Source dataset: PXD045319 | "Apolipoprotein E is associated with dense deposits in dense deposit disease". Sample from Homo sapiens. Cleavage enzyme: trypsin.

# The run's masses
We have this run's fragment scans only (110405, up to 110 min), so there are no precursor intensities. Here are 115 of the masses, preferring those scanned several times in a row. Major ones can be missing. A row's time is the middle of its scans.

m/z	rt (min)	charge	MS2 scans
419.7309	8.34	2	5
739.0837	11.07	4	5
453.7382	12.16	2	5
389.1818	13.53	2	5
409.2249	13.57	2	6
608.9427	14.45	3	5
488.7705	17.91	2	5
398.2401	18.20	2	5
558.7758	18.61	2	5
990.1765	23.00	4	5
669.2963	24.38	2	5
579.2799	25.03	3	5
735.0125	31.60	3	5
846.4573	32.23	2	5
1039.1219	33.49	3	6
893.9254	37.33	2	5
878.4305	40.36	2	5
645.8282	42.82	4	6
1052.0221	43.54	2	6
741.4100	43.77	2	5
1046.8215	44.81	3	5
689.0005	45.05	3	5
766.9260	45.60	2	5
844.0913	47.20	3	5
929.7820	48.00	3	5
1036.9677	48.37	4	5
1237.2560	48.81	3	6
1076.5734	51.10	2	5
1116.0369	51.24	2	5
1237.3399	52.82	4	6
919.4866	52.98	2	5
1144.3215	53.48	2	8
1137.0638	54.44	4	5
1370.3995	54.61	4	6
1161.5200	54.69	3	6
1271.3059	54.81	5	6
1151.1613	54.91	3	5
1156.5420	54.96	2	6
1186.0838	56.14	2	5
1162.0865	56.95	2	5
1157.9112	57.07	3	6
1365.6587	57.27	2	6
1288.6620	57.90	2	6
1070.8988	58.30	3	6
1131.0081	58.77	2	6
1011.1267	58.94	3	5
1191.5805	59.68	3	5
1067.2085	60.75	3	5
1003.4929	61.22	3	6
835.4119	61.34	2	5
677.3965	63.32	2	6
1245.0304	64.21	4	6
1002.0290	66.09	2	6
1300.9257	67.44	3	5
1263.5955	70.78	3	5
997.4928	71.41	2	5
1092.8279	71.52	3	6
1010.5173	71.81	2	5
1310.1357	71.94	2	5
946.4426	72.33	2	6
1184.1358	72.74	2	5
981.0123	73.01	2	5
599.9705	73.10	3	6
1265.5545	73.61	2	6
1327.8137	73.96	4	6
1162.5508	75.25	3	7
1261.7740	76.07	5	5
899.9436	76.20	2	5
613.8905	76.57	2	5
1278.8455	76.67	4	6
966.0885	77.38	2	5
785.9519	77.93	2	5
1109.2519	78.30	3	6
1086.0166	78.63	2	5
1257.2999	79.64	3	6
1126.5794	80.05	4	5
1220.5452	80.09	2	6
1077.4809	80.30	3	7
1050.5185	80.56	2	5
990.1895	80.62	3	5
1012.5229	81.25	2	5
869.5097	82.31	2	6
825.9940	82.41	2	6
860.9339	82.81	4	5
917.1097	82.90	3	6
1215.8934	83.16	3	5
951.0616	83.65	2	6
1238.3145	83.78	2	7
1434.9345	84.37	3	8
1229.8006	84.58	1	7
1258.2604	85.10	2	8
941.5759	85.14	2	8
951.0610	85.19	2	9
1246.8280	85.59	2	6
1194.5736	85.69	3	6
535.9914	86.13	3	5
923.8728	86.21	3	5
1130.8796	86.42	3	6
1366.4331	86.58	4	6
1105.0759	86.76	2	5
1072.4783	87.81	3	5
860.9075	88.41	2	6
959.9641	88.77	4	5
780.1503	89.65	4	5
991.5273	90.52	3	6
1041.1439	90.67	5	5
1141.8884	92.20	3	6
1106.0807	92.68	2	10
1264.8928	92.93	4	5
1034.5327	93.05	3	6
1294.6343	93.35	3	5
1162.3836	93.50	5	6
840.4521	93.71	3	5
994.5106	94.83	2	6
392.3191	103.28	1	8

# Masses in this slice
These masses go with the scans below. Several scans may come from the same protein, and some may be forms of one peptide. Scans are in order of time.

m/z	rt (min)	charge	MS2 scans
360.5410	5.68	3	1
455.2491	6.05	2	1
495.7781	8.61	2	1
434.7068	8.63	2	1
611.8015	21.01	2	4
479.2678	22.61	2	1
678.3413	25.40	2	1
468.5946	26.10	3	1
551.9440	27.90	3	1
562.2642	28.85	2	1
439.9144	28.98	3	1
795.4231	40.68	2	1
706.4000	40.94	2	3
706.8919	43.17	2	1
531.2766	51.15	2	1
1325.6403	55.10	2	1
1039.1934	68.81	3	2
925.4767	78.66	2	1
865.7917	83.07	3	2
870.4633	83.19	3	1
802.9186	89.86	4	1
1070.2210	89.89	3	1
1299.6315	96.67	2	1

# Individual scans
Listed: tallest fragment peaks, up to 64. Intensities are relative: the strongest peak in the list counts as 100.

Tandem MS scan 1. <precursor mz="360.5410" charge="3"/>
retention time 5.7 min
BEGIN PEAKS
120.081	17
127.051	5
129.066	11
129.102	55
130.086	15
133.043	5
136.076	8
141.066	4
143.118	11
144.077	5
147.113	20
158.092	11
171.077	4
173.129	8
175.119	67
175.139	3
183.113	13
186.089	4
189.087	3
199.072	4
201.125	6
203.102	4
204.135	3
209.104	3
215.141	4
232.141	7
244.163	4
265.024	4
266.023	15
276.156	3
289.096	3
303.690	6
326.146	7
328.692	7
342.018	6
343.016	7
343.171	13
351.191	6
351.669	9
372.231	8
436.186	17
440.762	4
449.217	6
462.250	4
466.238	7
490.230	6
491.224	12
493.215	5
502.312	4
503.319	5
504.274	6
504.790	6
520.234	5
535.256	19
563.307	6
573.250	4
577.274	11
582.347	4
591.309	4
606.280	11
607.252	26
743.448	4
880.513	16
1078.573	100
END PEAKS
Annotation: y1 +R at 175.119, y5 at 502.312, y7 +LQ at 743.448, y7²⁺ at 372.231, y8 +H at 880.513, y8²⁺ at 440.762, y10²⁺ +GA at 504.790, b2 +AG at 129.066, y1-NH3 at 158.092
Peptide matches:
1. AGAHLQGGAK[Methyl]R, good, 85%
Protein: Glyceraldehyde-3-phosphate dehydrogenase (GAPDH, P04406)

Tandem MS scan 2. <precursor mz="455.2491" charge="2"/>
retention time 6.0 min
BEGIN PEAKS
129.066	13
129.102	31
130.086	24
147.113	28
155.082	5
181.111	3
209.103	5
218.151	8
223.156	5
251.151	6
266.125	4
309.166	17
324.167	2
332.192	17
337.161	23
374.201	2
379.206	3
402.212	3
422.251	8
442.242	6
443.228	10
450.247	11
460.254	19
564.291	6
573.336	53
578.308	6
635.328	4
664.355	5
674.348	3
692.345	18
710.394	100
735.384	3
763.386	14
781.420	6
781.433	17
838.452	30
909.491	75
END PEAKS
Against scan 1, this peptide measures about 170.12 Da lighter. The peaks in common include that scan's b2. Moved by the same mass: scan 1's y5 to 332.192 (y4 here), y7 to 573.336 (y6 here), y8 to 710.394 (y7 here).
Annotation: y1 +K at 147.113, y2 +A at 218.151, y4 +GG at 332.192, y5 +Q at 460.254, y6 +L at 573.336, y7 +H at 710.394, y8 +A at 781.433, y9 +G at 838.452, b2 +AG at 129.066, b4 +AH at 337.161, b5 +L at 450.247, b6 +Q at 578.308, b7 +G at 635.328, b8 +G at 692.345, b9 +A at 763.386, y1-H2O at 129.102, y1-NH3 at 130.086, y5-NH3 at 443.228, b7-H2O²⁺ at 309.166, b8-H2O at 674.348, a5 at 422.251, a8 at 664.355, p at 909.491, internal AH-CO at 181.111, internal AH at 209.103, internal HL-CO at 223.156, internal HL at 251.151, internal GAH at 266.125
Peptide matches:
1. AGAHLQGGAK, firm, 99%
Protein: Glyceraldehyde-3-phosphate dehydrogenase (GAPDH, P04406)

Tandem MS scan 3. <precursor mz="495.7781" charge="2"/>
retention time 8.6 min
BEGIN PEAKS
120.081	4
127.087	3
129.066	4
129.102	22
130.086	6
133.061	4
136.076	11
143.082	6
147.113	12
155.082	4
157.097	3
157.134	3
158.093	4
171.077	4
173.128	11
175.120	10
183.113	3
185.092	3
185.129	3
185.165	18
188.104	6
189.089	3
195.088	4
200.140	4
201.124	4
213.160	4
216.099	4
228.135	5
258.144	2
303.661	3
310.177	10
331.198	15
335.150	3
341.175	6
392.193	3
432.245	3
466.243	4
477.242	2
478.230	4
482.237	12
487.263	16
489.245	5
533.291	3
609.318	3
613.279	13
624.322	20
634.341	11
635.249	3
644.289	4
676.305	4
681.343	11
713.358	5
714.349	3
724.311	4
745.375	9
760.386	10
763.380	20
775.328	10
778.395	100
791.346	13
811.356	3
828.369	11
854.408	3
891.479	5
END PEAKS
Annotation: y1 +R at 175.120, y5 at 487.263, y6 +H at 624.322, y7 +G at 681.343, y7²⁺ at 341.175, y8 +P at 778.395, y9 +L at 891.479, b2 +VL at 213.160, y1-NH3 at 158.093, y6-H2O²⁺ at 303.661, y8-H2O at 760.386, a2 at 185.165, internal SAG at 216.099
Peptide matches:
1. VLPGHSAGPR, firm, 99%
Protein: Endoglin (ENG, P17813)
Likely interfering peptide: AGVETTTPSK (2+), giving b2 at 129.066, y1 at 147.113, b3 at 228.135, y3 at 331.198, y4 at 432.245, y5 at 533.291, y6 at 634.341, y7 at 763.380

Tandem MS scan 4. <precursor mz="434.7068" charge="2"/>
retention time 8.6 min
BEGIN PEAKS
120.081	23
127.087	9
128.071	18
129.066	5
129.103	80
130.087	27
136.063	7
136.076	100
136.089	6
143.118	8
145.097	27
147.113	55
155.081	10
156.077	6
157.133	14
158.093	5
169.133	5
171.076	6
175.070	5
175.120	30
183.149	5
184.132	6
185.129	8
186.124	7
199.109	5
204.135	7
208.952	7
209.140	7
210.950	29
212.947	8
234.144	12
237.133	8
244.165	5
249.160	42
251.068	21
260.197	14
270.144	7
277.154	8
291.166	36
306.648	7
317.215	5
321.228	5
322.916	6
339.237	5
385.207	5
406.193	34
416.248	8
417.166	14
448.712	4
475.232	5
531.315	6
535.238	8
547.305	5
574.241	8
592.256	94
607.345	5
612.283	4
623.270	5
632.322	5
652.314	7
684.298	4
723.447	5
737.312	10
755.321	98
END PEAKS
Annotation: y1 +K at 147.113, y2 +S at 234.144, y3 +G at 291.166, y4 +N[Deamidated] at 406.193, y5 +E at 535.238, y6 +G at 592.256, y7 +Y at 755.321, b2 +IY at 277.154, y1-H2O at 129.103, y1-NH3 at 130.087, y6-H2O at 574.241, y7-H2O at 737.312, a2 at 249.160, imm(Y) at 136.076
Peptide matches:
1. IYGEN[Deamidated]GSK, firm, 99%
Protein: LIM domain only protein 7 (LMO7, Q8WWI1)

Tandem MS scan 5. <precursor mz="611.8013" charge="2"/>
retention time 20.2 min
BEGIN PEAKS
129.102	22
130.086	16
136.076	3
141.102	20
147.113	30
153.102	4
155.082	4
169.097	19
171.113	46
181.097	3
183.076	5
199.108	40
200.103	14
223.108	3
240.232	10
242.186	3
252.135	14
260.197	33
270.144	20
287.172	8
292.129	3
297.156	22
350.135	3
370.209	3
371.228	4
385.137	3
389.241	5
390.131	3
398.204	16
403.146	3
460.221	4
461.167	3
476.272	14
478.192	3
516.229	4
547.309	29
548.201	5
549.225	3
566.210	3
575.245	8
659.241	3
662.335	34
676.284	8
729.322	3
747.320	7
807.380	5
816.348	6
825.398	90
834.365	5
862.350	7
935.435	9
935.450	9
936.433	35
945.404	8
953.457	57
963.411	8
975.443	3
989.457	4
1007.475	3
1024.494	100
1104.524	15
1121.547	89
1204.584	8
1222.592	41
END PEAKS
Annotation: y1 +K at 147.113, y2 +L at 260.197, y3 +E at 389.241, y4 +S at 476.272, y5 +A at 547.309, y6 +D at 662.335, y7 +Y at 825.398, y8 +Q at 953.457, y9 +A at 1024.494, y10 +P at 1121.547, b2 +TP at 199.108, b3 +A at 270.144, b4 +Q at 398.204, b8 at 834.365, b9 +E at 963.411, y1-H2O at 129.102, y1-NH3 at 130.086, y2-H2O at 242.186, y3-H2O at 371.228, y8-H2O at 935.450, y8-NH3 at 936.433, y9-NH3 at 1007.475, y10-NH3 at 1104.524, b2-H2O at 181.097, b3-H2O at 252.135, b7-H2O at 729.322, b8-H2O at 816.348, b9-H2O at 945.404, a2 at 171.113, a4 at 370.209, p at 1222.592, internal PA-CO at 141.102, internal PA at 169.097, internal AQ at 200.103, internal QY at 292.129, internal PAQ at 297.156, internal YDA at 350.135, internal DASE at 403.146, internal PAQY at 460.221, internal AQYD at 478.192, internal PAQYD at 575.245, imm(Y) at 136.076
Peptide matches:
1. TPAQYDASELK, firm, 99%
Protein: Annexin A2 (ANXA2, P07355) (or a close relative)

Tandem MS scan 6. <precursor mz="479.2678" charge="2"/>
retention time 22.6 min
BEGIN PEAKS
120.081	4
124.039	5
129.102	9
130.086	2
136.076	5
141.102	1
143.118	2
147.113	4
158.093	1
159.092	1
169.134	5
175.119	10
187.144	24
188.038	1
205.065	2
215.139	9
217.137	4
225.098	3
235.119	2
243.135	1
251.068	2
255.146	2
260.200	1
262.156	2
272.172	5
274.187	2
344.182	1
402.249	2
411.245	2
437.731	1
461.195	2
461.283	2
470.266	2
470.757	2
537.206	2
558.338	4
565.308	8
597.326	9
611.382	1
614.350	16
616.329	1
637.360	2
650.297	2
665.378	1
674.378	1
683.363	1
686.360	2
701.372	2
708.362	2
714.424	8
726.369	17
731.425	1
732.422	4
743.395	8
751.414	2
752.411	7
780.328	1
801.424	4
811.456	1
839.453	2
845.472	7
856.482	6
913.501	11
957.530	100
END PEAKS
Annotation: y1 +R at 175.119, y2 +P at 272.172, y4 +WR at 614.350, y5 +E at 743.395, y6 +L at 856.482, b2 +TL at 215.139, b3 +E at 344.182, b5 +WR at 686.360, y1-NH3 at 158.093, y2-NH3 at 255.146, y3-NH3 at 411.245, y4-NH3 at 597.326, y5-NH3 at 726.369, y6-NH3 at 839.453, a2 at 187.144, p-H2O²⁺ at 470.266, p-NH3²⁺ at 470.757, p at 957.530, imm(W) at 159.092
Peptide matches:
1. TLEWRPR, firm, 99%
Protein: Endoglin (ENG, P17813)

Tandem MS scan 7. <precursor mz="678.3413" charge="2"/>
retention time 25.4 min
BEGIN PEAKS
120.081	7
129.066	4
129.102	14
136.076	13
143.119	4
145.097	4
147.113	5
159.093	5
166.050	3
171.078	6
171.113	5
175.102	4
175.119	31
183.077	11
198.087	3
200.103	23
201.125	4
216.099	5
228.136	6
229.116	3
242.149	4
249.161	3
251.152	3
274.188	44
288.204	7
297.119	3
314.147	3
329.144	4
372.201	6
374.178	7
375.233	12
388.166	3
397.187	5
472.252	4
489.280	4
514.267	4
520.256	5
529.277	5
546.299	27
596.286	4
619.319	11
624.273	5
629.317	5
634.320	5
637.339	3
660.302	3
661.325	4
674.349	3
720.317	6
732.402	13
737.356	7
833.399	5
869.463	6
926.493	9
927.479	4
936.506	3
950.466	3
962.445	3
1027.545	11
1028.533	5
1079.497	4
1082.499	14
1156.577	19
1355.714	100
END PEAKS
Annotation: y1 +R at 175.119, y2 +V at 274.188, y4 +MD at 520.256, y5 +V at 619.319, y6 +L at 732.402, y7 +H at 869.463, y8 +G at 926.493, y9 +T at 1027.545, y9²⁺ at 514.267, y10 +E at 1156.577, b2 +AQ at 200.103, b3 +E at 329.144, b6 +TGH at 624.273, b7 +L at 737.356, b10 +VMD at 1082.499, y11-NH3²⁺ at 634.320, b2-NH3 at 183.077, b7-NH3 at 720.317
Peptide matches:
1. AQETGHLVMDVR, firm, 99%
Protein: LIM domain only protein 7 (LMO7, Q8WWI1)

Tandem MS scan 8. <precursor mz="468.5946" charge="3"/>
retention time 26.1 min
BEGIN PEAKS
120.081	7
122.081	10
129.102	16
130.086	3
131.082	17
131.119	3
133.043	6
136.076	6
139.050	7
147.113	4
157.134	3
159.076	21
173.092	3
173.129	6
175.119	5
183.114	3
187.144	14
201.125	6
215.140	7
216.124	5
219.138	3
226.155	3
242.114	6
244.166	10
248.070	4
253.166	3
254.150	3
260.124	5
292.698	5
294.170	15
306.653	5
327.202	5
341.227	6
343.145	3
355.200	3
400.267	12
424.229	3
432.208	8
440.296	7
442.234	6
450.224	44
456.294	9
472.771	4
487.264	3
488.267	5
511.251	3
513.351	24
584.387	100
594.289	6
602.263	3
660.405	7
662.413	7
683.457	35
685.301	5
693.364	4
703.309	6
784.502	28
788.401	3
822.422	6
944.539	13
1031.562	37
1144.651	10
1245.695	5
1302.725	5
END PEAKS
Annotation: y1 +K at 147.113, y2 +P at 244.166, y3 +R at 400.267, y4 +L at 513.351, y5 +A at 584.387, y5²⁺ at 292.698, y6 +V at 683.457, y7 +T at 784.502, y8 +C[Carbamidomethyl] at 944.539, y8²⁺ at 472.771, y9 +S at 1031.562, y10 +L at 1144.651, y11 +T at 1245.695, y12 +G at 1302.725, b2 +TG at 159.076, b3 +T at 260.124, y1-H2O at 129.102, y1-NH3 at 130.086, y2-H2O at 226.155, b3-H2O at 242.114, b4-H2O at 355.200, b5-H2O at 442.234, b6-H2O at 602.263, b7-H2O at 703.309, a2 at 131.082, internal LS-CO at 173.129, internal LS-H2O at 183.114, internal TL-CO at 187.144, internal LS at 201.125, internal TL at 215.140, internal SC[Carbamidomethyl] at 248.070, internal ALR at 341.227, internal VALR at 440.296, imm(C(cam)) at 133.043
Peptide matches:
1. TGTLSC[Carbamidomethyl]TVALRPK, firm, 99%
Protein: Endoglin (ENG, P17813)

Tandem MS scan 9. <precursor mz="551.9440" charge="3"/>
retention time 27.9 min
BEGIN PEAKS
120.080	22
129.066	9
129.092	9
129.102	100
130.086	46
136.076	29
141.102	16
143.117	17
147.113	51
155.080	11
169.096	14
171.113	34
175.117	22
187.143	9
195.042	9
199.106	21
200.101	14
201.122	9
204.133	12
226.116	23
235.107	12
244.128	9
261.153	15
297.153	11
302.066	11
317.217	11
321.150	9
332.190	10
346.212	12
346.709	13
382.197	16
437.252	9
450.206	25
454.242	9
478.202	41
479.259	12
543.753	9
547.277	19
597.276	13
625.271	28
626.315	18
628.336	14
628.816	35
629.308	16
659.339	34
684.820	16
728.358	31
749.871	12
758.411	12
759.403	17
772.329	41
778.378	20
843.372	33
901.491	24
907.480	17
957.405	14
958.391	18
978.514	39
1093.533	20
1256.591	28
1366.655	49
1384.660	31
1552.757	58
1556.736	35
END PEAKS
Against scan 5, this peptide measures about 431.22 Da heavier. The peaks in common include scan 5's b2 and y1. Shifted by that mass: scan 5's y4 to 907.480 (y8 here), y5 to 978.514 (y9 here), y6 to 1093.533 (y10 here), y8 to 1384.660 (y12 here), y10 to 1552.757 (y14 here).
Annotation: y1 +K at 147.113, y6²⁺ at 346.212, y8 +SE at 907.480, y8²⁺ at 454.242, y9 +A at 978.514, y10 +D at 1093.533, y10²⁺ at 547.277, y11 +Y at 1256.591, y11²⁺ at 628.816, y12 +Q at 1384.660, y13²⁺ +A at 728.358, y14 +P at 1552.757, b2 +TP at 199.106, y1-H2O at 129.102, y1-NH3 at 130.086, y12-H2O at 1366.655, a2 at 171.113, internal PAQ at 297.153, imm(Y) at 136.076
Peptide matches:
1. TPAQYDASELK[Methyl]ASMK, fair, 75%
2. TPAQYDASE[Methyl]LKASMK, speculative, 10%
Localization is not certain.
Protein: Annexin A2 (ANXA2, P07355) (or a close relative)

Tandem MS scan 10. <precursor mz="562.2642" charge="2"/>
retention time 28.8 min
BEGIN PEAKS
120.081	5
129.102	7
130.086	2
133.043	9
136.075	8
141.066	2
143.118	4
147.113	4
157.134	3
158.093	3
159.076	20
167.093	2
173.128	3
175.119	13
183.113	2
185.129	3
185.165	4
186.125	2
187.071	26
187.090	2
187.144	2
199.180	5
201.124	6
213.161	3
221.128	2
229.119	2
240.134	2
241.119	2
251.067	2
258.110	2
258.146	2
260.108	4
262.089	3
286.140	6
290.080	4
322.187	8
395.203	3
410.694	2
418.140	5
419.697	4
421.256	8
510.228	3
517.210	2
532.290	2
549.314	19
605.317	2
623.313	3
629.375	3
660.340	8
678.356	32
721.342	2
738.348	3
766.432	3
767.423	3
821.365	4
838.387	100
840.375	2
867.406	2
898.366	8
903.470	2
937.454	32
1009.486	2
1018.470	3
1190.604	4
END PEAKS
Annotation: y1 +R at 175.119, y2 +F at 322.187, y3 +V at 421.256, y4 +Q at 549.314, y5 +E at 678.356, y6 +C[Carbamidomethyl] at 838.387, y6²⁺ at 419.697, y7 +V at 937.454, b2 +DA at 187.071, b3 +V at 286.140, y1-NH3 at 158.093, y4-NH3 at 532.290, y5-H2O at 660.340, y6-NH3 at 821.365, y6-H2O²⁺ at 410.694, a2 at 159.076, a3 at 258.146, internal EQ at 258.110, internal VC[Carbamidomethyl] at 260.108, internal C[Carbamidomethyl]E at 290.080, internal C[Carbamidomethyl]EQ at 418.140, internal VC[Carbamidomethyl]EQ at 517.210, imm(F) at 120.081, imm(C(cam)) at 133.043
Peptide matches:
1. DAVC[Carbamidomethyl]EQVFR, firm, 99%
Protein: Retinol-binding protein 5 (RBP5, P82980)

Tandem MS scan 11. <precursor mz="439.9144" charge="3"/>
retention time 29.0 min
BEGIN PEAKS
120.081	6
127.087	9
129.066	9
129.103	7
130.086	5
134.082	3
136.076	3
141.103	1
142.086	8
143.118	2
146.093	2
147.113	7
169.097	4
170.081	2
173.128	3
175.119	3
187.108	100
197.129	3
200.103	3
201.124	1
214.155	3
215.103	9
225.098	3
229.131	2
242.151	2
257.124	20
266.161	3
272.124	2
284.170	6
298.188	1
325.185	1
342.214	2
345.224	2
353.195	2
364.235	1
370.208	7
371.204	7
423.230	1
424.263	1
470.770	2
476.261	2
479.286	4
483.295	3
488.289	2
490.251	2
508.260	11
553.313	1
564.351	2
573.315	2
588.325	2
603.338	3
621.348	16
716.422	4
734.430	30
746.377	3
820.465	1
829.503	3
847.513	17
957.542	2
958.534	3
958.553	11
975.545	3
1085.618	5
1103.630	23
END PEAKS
Annotation: y1 +K at 147.113, y2 +H at 284.170, y3 +S at 371.204, y4 +H at 508.260, y5 +L at 621.348, y6 +L at 734.430, y7 +I at 847.513, y7²⁺ at 424.263, y8²⁺ +Q at 488.289, y10 +GA at 1103.630, b2 +DV at 215.103, b3 +G at 272.124, y1-H2O at 129.103, y1-NH3 at 130.086, y2-H2O at 266.161, y3-H2O at 353.195, y4-H2O at 490.251, y5-H2O at 603.338, y6-H2O at 716.422, y7-H2O at 829.503, y8-NH3 at 958.553, y8-H2O²⁺ at 479.286, y10-H2O at 1085.618, a2 at 187.108, internal GA at 129.066, internal AQ at 200.103, internal QI-CO at 214.155, internal HS at 225.098, internal QI at 242.151, internal GAQ at 257.124, internal LLH at 364.235, internal GAQI at 370.208
Peptide matches:
1. DVGAQILLHSHK, firm, 99%
Protein: Cytosolic non-specific dipeptidase (CNDP2, Q96KP4)

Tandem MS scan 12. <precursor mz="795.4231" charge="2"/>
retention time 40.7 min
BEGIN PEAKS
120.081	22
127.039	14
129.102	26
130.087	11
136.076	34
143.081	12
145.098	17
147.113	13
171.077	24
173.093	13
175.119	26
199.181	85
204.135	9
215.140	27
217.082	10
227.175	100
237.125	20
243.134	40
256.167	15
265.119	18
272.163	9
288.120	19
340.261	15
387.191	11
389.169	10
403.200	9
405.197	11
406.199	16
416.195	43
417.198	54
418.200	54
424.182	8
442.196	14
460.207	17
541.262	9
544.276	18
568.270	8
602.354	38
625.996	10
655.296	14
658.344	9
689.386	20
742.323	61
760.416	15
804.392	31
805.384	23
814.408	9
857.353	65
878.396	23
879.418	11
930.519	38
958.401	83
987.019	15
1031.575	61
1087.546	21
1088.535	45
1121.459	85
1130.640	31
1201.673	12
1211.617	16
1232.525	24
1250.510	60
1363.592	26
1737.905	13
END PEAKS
Annotation: y1 +K at 147.113, y2 +G at 204.135, y6 at 602.354, y7 +S at 689.386, y8 +A at 760.416, y10 +GL at 930.519, y11 +T at 1031.575, y12 +V at 1130.640, y13 +A at 1201.673, b2 +TA at 173.093, b3 +D at 288.120, b4 +T at 389.169, b5 +A at 460.207, y1-H2O at 129.102, y1-NH3 at 130.087, b5-H2O at 442.196, b6-H2O at 541.262, a2 at 145.098, internal TAV at 272.163, internal DTAV at 387.191
Peptide matches:
1. TADTAVTGLASPLSTGK, firm, 99%
Protein: Collagen alpha-1(XV) chain (COL15A1, P39059)
Likely interfering peptide: LLLEYTDSSYEEK (2+), giving b2 at 227.175, b3 at 340.261, y3 at 405.197, y5 at 655.296, y6 at 742.323, y7 at 857.353, y8 at 958.401, y10 at 1250.510, y11 at 1363.592

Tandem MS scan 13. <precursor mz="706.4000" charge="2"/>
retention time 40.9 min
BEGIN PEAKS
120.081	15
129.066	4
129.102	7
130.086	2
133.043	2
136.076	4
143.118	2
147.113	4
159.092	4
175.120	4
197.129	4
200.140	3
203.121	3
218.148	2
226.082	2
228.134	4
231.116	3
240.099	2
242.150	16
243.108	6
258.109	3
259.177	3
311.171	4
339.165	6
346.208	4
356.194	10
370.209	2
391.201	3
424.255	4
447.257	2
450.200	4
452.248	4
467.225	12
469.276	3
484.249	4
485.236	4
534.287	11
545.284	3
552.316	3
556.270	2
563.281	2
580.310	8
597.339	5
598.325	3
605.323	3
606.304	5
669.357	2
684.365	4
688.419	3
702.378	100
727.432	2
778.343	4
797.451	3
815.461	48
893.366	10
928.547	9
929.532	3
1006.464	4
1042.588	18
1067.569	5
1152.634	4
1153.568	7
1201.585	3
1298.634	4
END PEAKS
Annotation: y1 +K at 147.113, y2 +A at 218.148, y4 +GA at 346.208, y5 +T at 447.257, y6 +S at 534.287, y7 +A at 605.323, y8 +P at 702.378, y9 +I at 815.461, y10 +I at 928.547, y11 +N at 1042.588, b2 +GA at 129.066, b3 +L at 242.150, b4 +Q at 370.209, b5 +N at 484.249, b6 +I at 597.339, y1-H2O at 129.102, y1-NH3 at 130.086, y2-H2O at 200.140, y8-H2O at 684.365, y9-H2O at 797.451, y12-H2O at 1152.634, b5-NH3 at 467.225, b6-NH3 at 580.310, internal NI at 228.134, internal QN at 243.108, internal LQN at 356.194, internal LQNI at 469.276, internal PASTGA at 485.236
Peptide matches:
1. GALQNIIPASTGAAK, firm, 99%
Protein: Glyceraldehyde-3-phosphate dehydrogenase (GAPDH, P04406)

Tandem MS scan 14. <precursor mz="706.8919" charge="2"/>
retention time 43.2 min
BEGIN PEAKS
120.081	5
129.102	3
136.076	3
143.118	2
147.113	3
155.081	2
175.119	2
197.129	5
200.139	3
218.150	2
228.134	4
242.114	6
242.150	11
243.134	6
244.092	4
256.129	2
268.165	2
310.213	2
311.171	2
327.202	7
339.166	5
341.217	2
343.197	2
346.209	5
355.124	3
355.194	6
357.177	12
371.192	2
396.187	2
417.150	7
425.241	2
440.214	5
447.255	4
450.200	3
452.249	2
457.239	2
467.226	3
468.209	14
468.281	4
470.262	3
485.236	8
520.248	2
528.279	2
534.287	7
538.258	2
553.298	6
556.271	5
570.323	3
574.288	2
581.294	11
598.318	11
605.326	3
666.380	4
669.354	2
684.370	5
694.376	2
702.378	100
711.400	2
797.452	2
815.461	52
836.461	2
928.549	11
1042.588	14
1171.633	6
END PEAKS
Against scan 13, the neutral mass is about 0.98 Da heavier. Recurring here: that scan's y4, y5, y6, y7, y8, y9, y10 and y11. Moved by the same mass: scan 13's b4 to 371.192, b5 to 485.236, b6 to 598.318.
Annotation: y1 +K at 147.113, y2 +A at 218.150, y4 +GA at 346.209, y5 +T at 447.255, y6 +S at 534.287, y7 +A at 605.326, y8 +P at 702.378, y9 +I at 815.461, y10 +I at 928.549, y11 +N at 1042.588, y12 +Q[Deamidated] at 1171.633, b3 +GAL at 242.150, b4 +Q[Deamidated] at 371.192, b5 +N at 485.236, b6 +I at 598.318, b7 +I at 711.400, y1-H2O at 129.102, y2-H2O at 200.139, y8-H2O at 684.370, y9-H2O at 797.452, b5-H2O at 467.226, b5-NH3 at 468.209, b6-NH3 at 581.294, b7-NH3 at 694.376, a4 at 343.197, a5 at 457.239, a6 at 570.323, internal NI at 228.134, internal LQ[Deamidated] at 243.134, internal Q[Deamidated]N at 244.092, internal PAS at 256.129, internal NII at 341.217, internal LQ[Deamidated]N at 357.177, internal LQ[Deamidated]NI at 470.262
Peptide matches:
1. GALQ[Deamidated]NIIPASTGAAK, firm, 99%
Protein: Glyceraldehyde-3-phosphate dehydrogenase (GAPDH, P04406)

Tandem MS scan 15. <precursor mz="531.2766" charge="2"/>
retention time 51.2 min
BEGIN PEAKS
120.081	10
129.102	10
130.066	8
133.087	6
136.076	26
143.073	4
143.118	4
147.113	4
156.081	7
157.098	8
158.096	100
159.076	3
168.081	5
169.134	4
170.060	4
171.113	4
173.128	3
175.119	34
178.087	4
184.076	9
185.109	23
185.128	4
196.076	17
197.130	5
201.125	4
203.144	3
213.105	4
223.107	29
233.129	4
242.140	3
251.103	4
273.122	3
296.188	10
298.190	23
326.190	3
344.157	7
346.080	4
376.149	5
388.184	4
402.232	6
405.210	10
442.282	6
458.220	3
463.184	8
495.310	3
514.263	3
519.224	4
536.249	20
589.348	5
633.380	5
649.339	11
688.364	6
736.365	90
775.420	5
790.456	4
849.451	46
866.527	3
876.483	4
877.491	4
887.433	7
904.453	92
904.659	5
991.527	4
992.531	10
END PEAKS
Annotation: y1 +R at 175.119, y3 +TE at 405.210, y4 +M at 536.249, y5 +I at 649.339, y6 +S at 736.365, y7 +I at 849.451, b1 +[Delta:H(2)C(2)]-W at 213.105, b2 +I at 326.190, b7 at 887.433, y3-NH3 at 388.184, y4-NH3 at 519.224, a1 at 185.109, a2 at 298.190
Peptide matches:
1. [Delta:H(2)C(2)]-WISIMTER, good, 85%
Protein: Annexin A2 (ANXA2, P07355) (or a close relative)

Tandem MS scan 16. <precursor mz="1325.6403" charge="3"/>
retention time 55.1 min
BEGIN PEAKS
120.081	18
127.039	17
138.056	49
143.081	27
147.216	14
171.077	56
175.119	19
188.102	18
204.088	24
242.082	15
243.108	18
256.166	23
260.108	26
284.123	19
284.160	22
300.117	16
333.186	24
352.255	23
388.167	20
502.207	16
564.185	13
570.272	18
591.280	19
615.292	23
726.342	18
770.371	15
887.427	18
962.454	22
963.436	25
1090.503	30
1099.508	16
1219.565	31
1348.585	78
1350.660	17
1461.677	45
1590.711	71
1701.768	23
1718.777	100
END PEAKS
Annotation: no ion series assigned
Peptide matches: no reliable match

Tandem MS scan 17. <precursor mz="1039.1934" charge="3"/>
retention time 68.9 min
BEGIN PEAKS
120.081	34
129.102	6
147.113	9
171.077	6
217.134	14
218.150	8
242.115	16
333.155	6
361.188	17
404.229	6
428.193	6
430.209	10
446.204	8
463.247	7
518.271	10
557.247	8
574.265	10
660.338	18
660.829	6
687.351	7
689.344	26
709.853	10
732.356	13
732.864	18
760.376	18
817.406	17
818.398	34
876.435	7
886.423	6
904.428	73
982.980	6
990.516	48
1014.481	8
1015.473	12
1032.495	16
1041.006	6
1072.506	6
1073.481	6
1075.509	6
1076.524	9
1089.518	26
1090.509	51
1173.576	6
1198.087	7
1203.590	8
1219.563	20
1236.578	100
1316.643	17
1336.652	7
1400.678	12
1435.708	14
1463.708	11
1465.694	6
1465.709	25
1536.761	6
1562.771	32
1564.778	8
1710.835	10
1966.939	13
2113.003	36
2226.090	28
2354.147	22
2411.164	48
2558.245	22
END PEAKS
Annotation: no ion series assigned
Peptide matches: not identified

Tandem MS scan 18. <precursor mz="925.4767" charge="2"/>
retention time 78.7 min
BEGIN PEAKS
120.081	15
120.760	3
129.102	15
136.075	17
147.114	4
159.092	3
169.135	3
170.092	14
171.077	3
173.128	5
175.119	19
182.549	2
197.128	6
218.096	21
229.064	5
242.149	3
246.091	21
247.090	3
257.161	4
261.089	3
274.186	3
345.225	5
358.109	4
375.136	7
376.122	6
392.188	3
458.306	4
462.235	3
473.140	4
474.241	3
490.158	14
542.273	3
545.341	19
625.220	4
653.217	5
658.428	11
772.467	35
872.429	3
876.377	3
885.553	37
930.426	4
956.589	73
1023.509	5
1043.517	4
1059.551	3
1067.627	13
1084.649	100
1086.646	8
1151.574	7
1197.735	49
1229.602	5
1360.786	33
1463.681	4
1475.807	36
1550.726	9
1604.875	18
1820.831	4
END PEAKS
Annotation: y1 +R at 175.119, y2 +V at 274.186, y3 +A at 345.225, y4 +L at 458.306, y5 +S at 545.341, y6 +I at 658.428, y7 +N at 772.467, y8 +L at 885.553, y9 +A at 956.589, y10 +Q at 1084.649, y11 +L at 1197.735, y12 +Y at 1360.786, y13 +D at 1475.807, y14 +E at 1604.875, b2 +NM at 246.091, b3 +E at 375.136, b4 +D at 490.158, b5 +Y at 653.217, y2-NH3 at 257.161, y10-NH3 at 1067.627, b2-NH3 at 229.064, b3-NH3 at 358.109, b4-NH3 at 473.140, a2 at 218.096, internal LQ at 242.149, internal ME at 261.089, imm(Y) at 136.075
Peptide matches:
1. NMEDYLQALNISLAVR, firm, 99%
Protein: Retinol-binding protein 5 (RBP5, P82980)

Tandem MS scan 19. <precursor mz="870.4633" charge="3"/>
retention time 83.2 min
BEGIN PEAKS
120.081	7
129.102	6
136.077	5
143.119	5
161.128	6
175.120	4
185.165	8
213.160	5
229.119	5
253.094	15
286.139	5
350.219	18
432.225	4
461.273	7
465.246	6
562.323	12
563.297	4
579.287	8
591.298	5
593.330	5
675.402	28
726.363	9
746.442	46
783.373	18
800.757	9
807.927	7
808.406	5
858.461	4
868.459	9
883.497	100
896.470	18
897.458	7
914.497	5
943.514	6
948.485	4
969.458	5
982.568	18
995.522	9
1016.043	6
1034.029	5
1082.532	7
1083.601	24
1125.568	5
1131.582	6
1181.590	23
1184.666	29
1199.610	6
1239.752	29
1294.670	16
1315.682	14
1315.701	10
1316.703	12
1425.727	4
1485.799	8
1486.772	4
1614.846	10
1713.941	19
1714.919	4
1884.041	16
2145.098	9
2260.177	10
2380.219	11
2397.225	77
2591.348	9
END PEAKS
Annotation: no ion series assigned
Peptide matches: unassigned

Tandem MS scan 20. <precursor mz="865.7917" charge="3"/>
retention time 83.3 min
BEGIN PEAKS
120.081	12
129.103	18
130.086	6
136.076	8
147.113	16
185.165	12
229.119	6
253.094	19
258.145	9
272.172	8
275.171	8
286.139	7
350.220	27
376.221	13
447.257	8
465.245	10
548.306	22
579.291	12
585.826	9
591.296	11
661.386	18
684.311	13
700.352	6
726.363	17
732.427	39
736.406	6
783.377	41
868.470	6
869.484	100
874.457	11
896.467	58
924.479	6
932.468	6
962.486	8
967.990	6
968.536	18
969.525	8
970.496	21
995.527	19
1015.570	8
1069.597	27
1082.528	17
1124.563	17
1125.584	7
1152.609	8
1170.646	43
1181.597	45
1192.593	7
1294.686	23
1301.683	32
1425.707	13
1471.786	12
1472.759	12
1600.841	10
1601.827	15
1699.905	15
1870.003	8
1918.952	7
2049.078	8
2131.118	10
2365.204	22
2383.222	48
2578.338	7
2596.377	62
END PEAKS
Annotation: y1 +K at 147.113, y2 +Q at 275.171, y3 +T at 376.221, y4 +A at 447.257, y5 +T at 548.306, y6 +I at 661.386, y7 +A at 732.427, y8 +H at 869.484, y9 +V at 968.536, y10 +T at 1069.597, y11 +T at 1170.646, y11²⁺ at 585.826, y12 +M at 1301.683, y14 +GL at 1471.786, y14²⁺ at 736.406, y15 +E at 1600.841, y16 +V at 1699.905, y18 +GI at 1870.003, y20 +NF at 2131.118, y22 +HD at 2383.222, b3 +VIH at 350.220, b4 +D at 465.245, b5 +N at 579.291, b6 +F at 726.363, b7 +G at 783.377, b8 +I at 896.467, b9 +V at 995.527, b10 +E at 1124.563, b11 +G at 1181.597, b11²⁺ at 591.296, b12 +L at 1294.686, b13 +M at 1425.707, b17²⁺ at 932.468, b18²⁺ +A at 967.990, y1-H2O at 129.103, y1-NH3 at 130.086, y2-NH3 at 258.145, y22-H2O at 2365.204, b22-NH3²⁺ at 1152.609, a2 at 185.165, a8 at 868.470, internal VE at 229.119, internal HD at 253.094, internal VEG at 286.139, imm(F) at 120.081
Peptide matches:
1. VIHDNFGIVEGLMTTVHAITATQK, firm, 99%
Protein: Glyceraldehyde-3-phosphate dehydrogenase (GAPDH, P04406)

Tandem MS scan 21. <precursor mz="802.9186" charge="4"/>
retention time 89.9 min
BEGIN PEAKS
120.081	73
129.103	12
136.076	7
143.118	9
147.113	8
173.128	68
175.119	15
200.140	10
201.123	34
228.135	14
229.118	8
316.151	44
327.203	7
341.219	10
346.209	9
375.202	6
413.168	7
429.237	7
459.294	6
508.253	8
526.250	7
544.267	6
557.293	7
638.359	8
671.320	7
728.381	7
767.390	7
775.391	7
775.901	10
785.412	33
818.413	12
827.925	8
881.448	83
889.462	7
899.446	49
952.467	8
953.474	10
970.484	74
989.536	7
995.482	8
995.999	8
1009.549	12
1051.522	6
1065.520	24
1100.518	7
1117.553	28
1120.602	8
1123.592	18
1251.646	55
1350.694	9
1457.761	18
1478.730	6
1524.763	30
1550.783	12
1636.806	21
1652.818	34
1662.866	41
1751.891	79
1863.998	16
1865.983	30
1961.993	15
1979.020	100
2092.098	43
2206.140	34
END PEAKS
Annotation: y1 +R at 175.119, y4 +FAD at 508.253, y5 +Y at 671.320, y7 +PL at 881.448, y8 +K at 1009.549, y9 +N at 1123.592, y9³⁺ at 375.202, y10 +Q at 1251.646, y12 +C[Carbamidomethyl]I at 1524.763, y13 +Q at 1652.818, y14 +V at 1751.891, y16 +NL at 1979.020, y17 +L at 2092.098, y22³⁺ at 889.462, b2 +EV at 229.118, b7 at 785.412, b8 +N at 899.446, b9 +A at 970.484, b10 +F at 1117.553, b13 +LNL at 1457.761, y16-NH3 at 1961.993, b5-NH3 at 526.250, b7-H2O at 767.390, b9-H2O at 952.467, b10-NH3 at 1100.518, a2 at 201.123, internal K[Methyl]G at 200.140, internal LN at 228.135, internal NLV at 327.203, internal LNL at 341.219, imm(F) at 120.081, imm(Y) at 136.076, b9-H2O+i at 953.474
Peptide matches:
1. EVK[Methyl]GDLENAFLNLVQC[Carbamidomethyl]IQNKPLYFADR, fair, 70%
2. EVKGD[Methyl]LENAFLNLVQC[Carbamidomethyl]IQNKPLYFADR, speculative, 15%
Localization is not certain.
Protein: Annexin A2 (ANXA2, P07355), if the peptide is right

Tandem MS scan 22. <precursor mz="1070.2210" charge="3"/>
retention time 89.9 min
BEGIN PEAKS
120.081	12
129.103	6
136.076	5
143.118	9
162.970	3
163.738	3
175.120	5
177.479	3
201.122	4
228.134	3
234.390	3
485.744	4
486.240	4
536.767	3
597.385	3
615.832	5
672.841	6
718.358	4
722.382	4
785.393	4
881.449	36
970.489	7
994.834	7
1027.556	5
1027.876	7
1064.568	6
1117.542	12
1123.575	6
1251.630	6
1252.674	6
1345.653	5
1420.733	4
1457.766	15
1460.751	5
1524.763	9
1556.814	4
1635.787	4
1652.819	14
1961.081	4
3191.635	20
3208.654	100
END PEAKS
Annotation: y1 +R at 175.120, y7 at 881.449, y9 +NK at 1123.575, y10 +Q at 1251.630, y12 +C[Carbamidomethyl]I at 1524.763, y13 +Q at 1652.819, b7 at 785.393, b9 +NA at 970.489, b9²⁺ at 485.744, b10 +F at 1117.542, b11²⁺ +L at 615.832, b12²⁺ +N at 672.841, b13 +L at 1457.766, b14 +V at 1556.814, y13-NH3 at 1635.787, a2 at 201.122, p at 3208.654, internal LN at 228.134, imm(F) at 120.081, imm(Y) at 136.076
Peptide matches:
1. EVK[Methyl]GDLENAFLNLVQC[Carbamidomethyl]IQNKPLYFADR, speculative, 25%
2. E[Methyl]VKGDLENAFLNLVQC[Carbamidomethyl]IQNKPLYFADR, speculative, 5%
3. EVKGDLE[Methyl]NAFLNLVQC[Carbamidomethyl]IQNKPLYFADR, speculative, 5%
Localization is not certain.
Protein: Annexin A2 (ANXA2, P07355), if the peptide is right

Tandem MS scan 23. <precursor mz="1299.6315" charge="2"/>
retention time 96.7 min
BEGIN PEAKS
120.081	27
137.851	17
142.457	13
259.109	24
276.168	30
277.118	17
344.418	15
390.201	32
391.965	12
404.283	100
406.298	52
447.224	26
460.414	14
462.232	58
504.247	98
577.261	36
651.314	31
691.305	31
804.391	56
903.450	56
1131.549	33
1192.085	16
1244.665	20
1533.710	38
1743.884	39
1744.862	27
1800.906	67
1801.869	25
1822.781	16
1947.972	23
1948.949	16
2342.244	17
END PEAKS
Annotation: y2 +TR at 276.168, y4 +GE at 462.232, y5 +D at 577.261, y6 +N at 691.305, y7 +L at 804.391, y8 +V at 903.450, y10 +DI at 1131.549, y11 +I at 1244.665, y13 +C[Carbamidomethyl]E at 1533.710, y15 +PI at 1743.884, y16 +G at 1800.906, y17 +F at 1947.972, b2 +[Acetyl]-SF at 277.118, b3 +L at 390.201, b4 +G at 447.224, b5 +G at 504.247, b6 +F at 651.314, b2-H2O at 259.109, imm(F) at 120.081
Peptide matches:
1. [Acetyl]-SFLGGFFGPIC[Carbamidomethyl]EIDIVLNDGETR, firm, 99%
Protein: Vacuolar protein sorting-associated protein 26A (VPS26A, O75436)

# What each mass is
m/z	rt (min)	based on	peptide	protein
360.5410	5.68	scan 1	AGAHLQGGAK[Methyl]R	GAPDH
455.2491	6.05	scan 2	AGAHLQGGAK	GAPDH
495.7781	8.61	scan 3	VLPGHSAGPR	ENG
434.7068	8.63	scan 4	IYGEN[Deamidated]GSK	LMO7
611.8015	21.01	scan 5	TPAQYDASELK	ANXA2 (or a close relative)
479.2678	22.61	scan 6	TLEWRPR	ENG
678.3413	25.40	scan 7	AQETGHLVMDVR	LMO7
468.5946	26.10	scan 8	TGTLSC[Carbamidomethyl]TVALRPK	ENG
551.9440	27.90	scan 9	TPAQYDASELK[Methyl]ASMK (site uncertain)	ANXA2 (or a close relative)
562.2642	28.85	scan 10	DAVC[Carbamidomethyl]EQVFR	RBP5
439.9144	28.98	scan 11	DVGAQILLHSHK	CNDP2
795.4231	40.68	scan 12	TADTAVTGLASPLSTGK	COL15A1
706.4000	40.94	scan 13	GALQNIIPASTGAAK	GAPDH
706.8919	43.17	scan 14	GALQ[Deamidated]NIIPASTGAAK	GAPDH
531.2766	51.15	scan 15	[Delta:H(2)C(2)]-WISIMTER	ANXA2 (or a close relative)
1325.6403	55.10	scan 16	not assigned	-
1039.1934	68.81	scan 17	not assigned	-
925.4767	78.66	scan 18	NMEDYLQALNISLAVR	RBP5
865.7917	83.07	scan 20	VIHDNFGIVEGLMTTVHAITATQK	GAPDH
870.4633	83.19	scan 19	not assigned	-
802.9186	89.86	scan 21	EVK[Methyl]GDLENAFLNLVQC[Carbamidomethyl]IQNKPLYFADR (uncertain)	ANXA2, if the peptide is right
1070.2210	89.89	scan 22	EVK[Methyl]GDLENAFLNLVQC[Carbamidomethyl]IQNKPLYFADR (only a guess)	ANXA2, if the peptide is right
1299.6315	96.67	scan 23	[Acetyl]-SFLGGFFGPIC[Carbamidomethyl]EIDIVLNDGETR	VPS26A

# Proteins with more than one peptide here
- Scans 1, 2, 13, 14 and 20: 4 peptides of Glyceraldehyde-3-phosphate dehydrogenase (GAPDH, P04406). These scans cover residues 108-118, 163-186 and 201-215 of its 335 residues.
- Scans 3, 6 and 8: 3 peptides of Endoglin (ENG, P17813). These scans cover residues 193-199, 223-232 and 544-556 of its 658 residues.
- Scans 4 and 7: 2 peptides of LIM domain only protein 7 (LMO7, Q8WWI1). These scans cover residues 696-703 and 1111-1122 of its 1683 residues.
- Scans 5, 9 and 15: 3 peptides of Annexin A2 (ANXA2, P07355). These scans cover residues 105-119 and 213-220 of its 339 residues. Each could also come from a close relative. Scans 21 and 22 may belong here too.
- Scans 10 and 18: 2 peptides of Retinol-binding protein 5 (RBP5, P82980). These scans cover residues 16-31 and 124-132 of its 135 residues.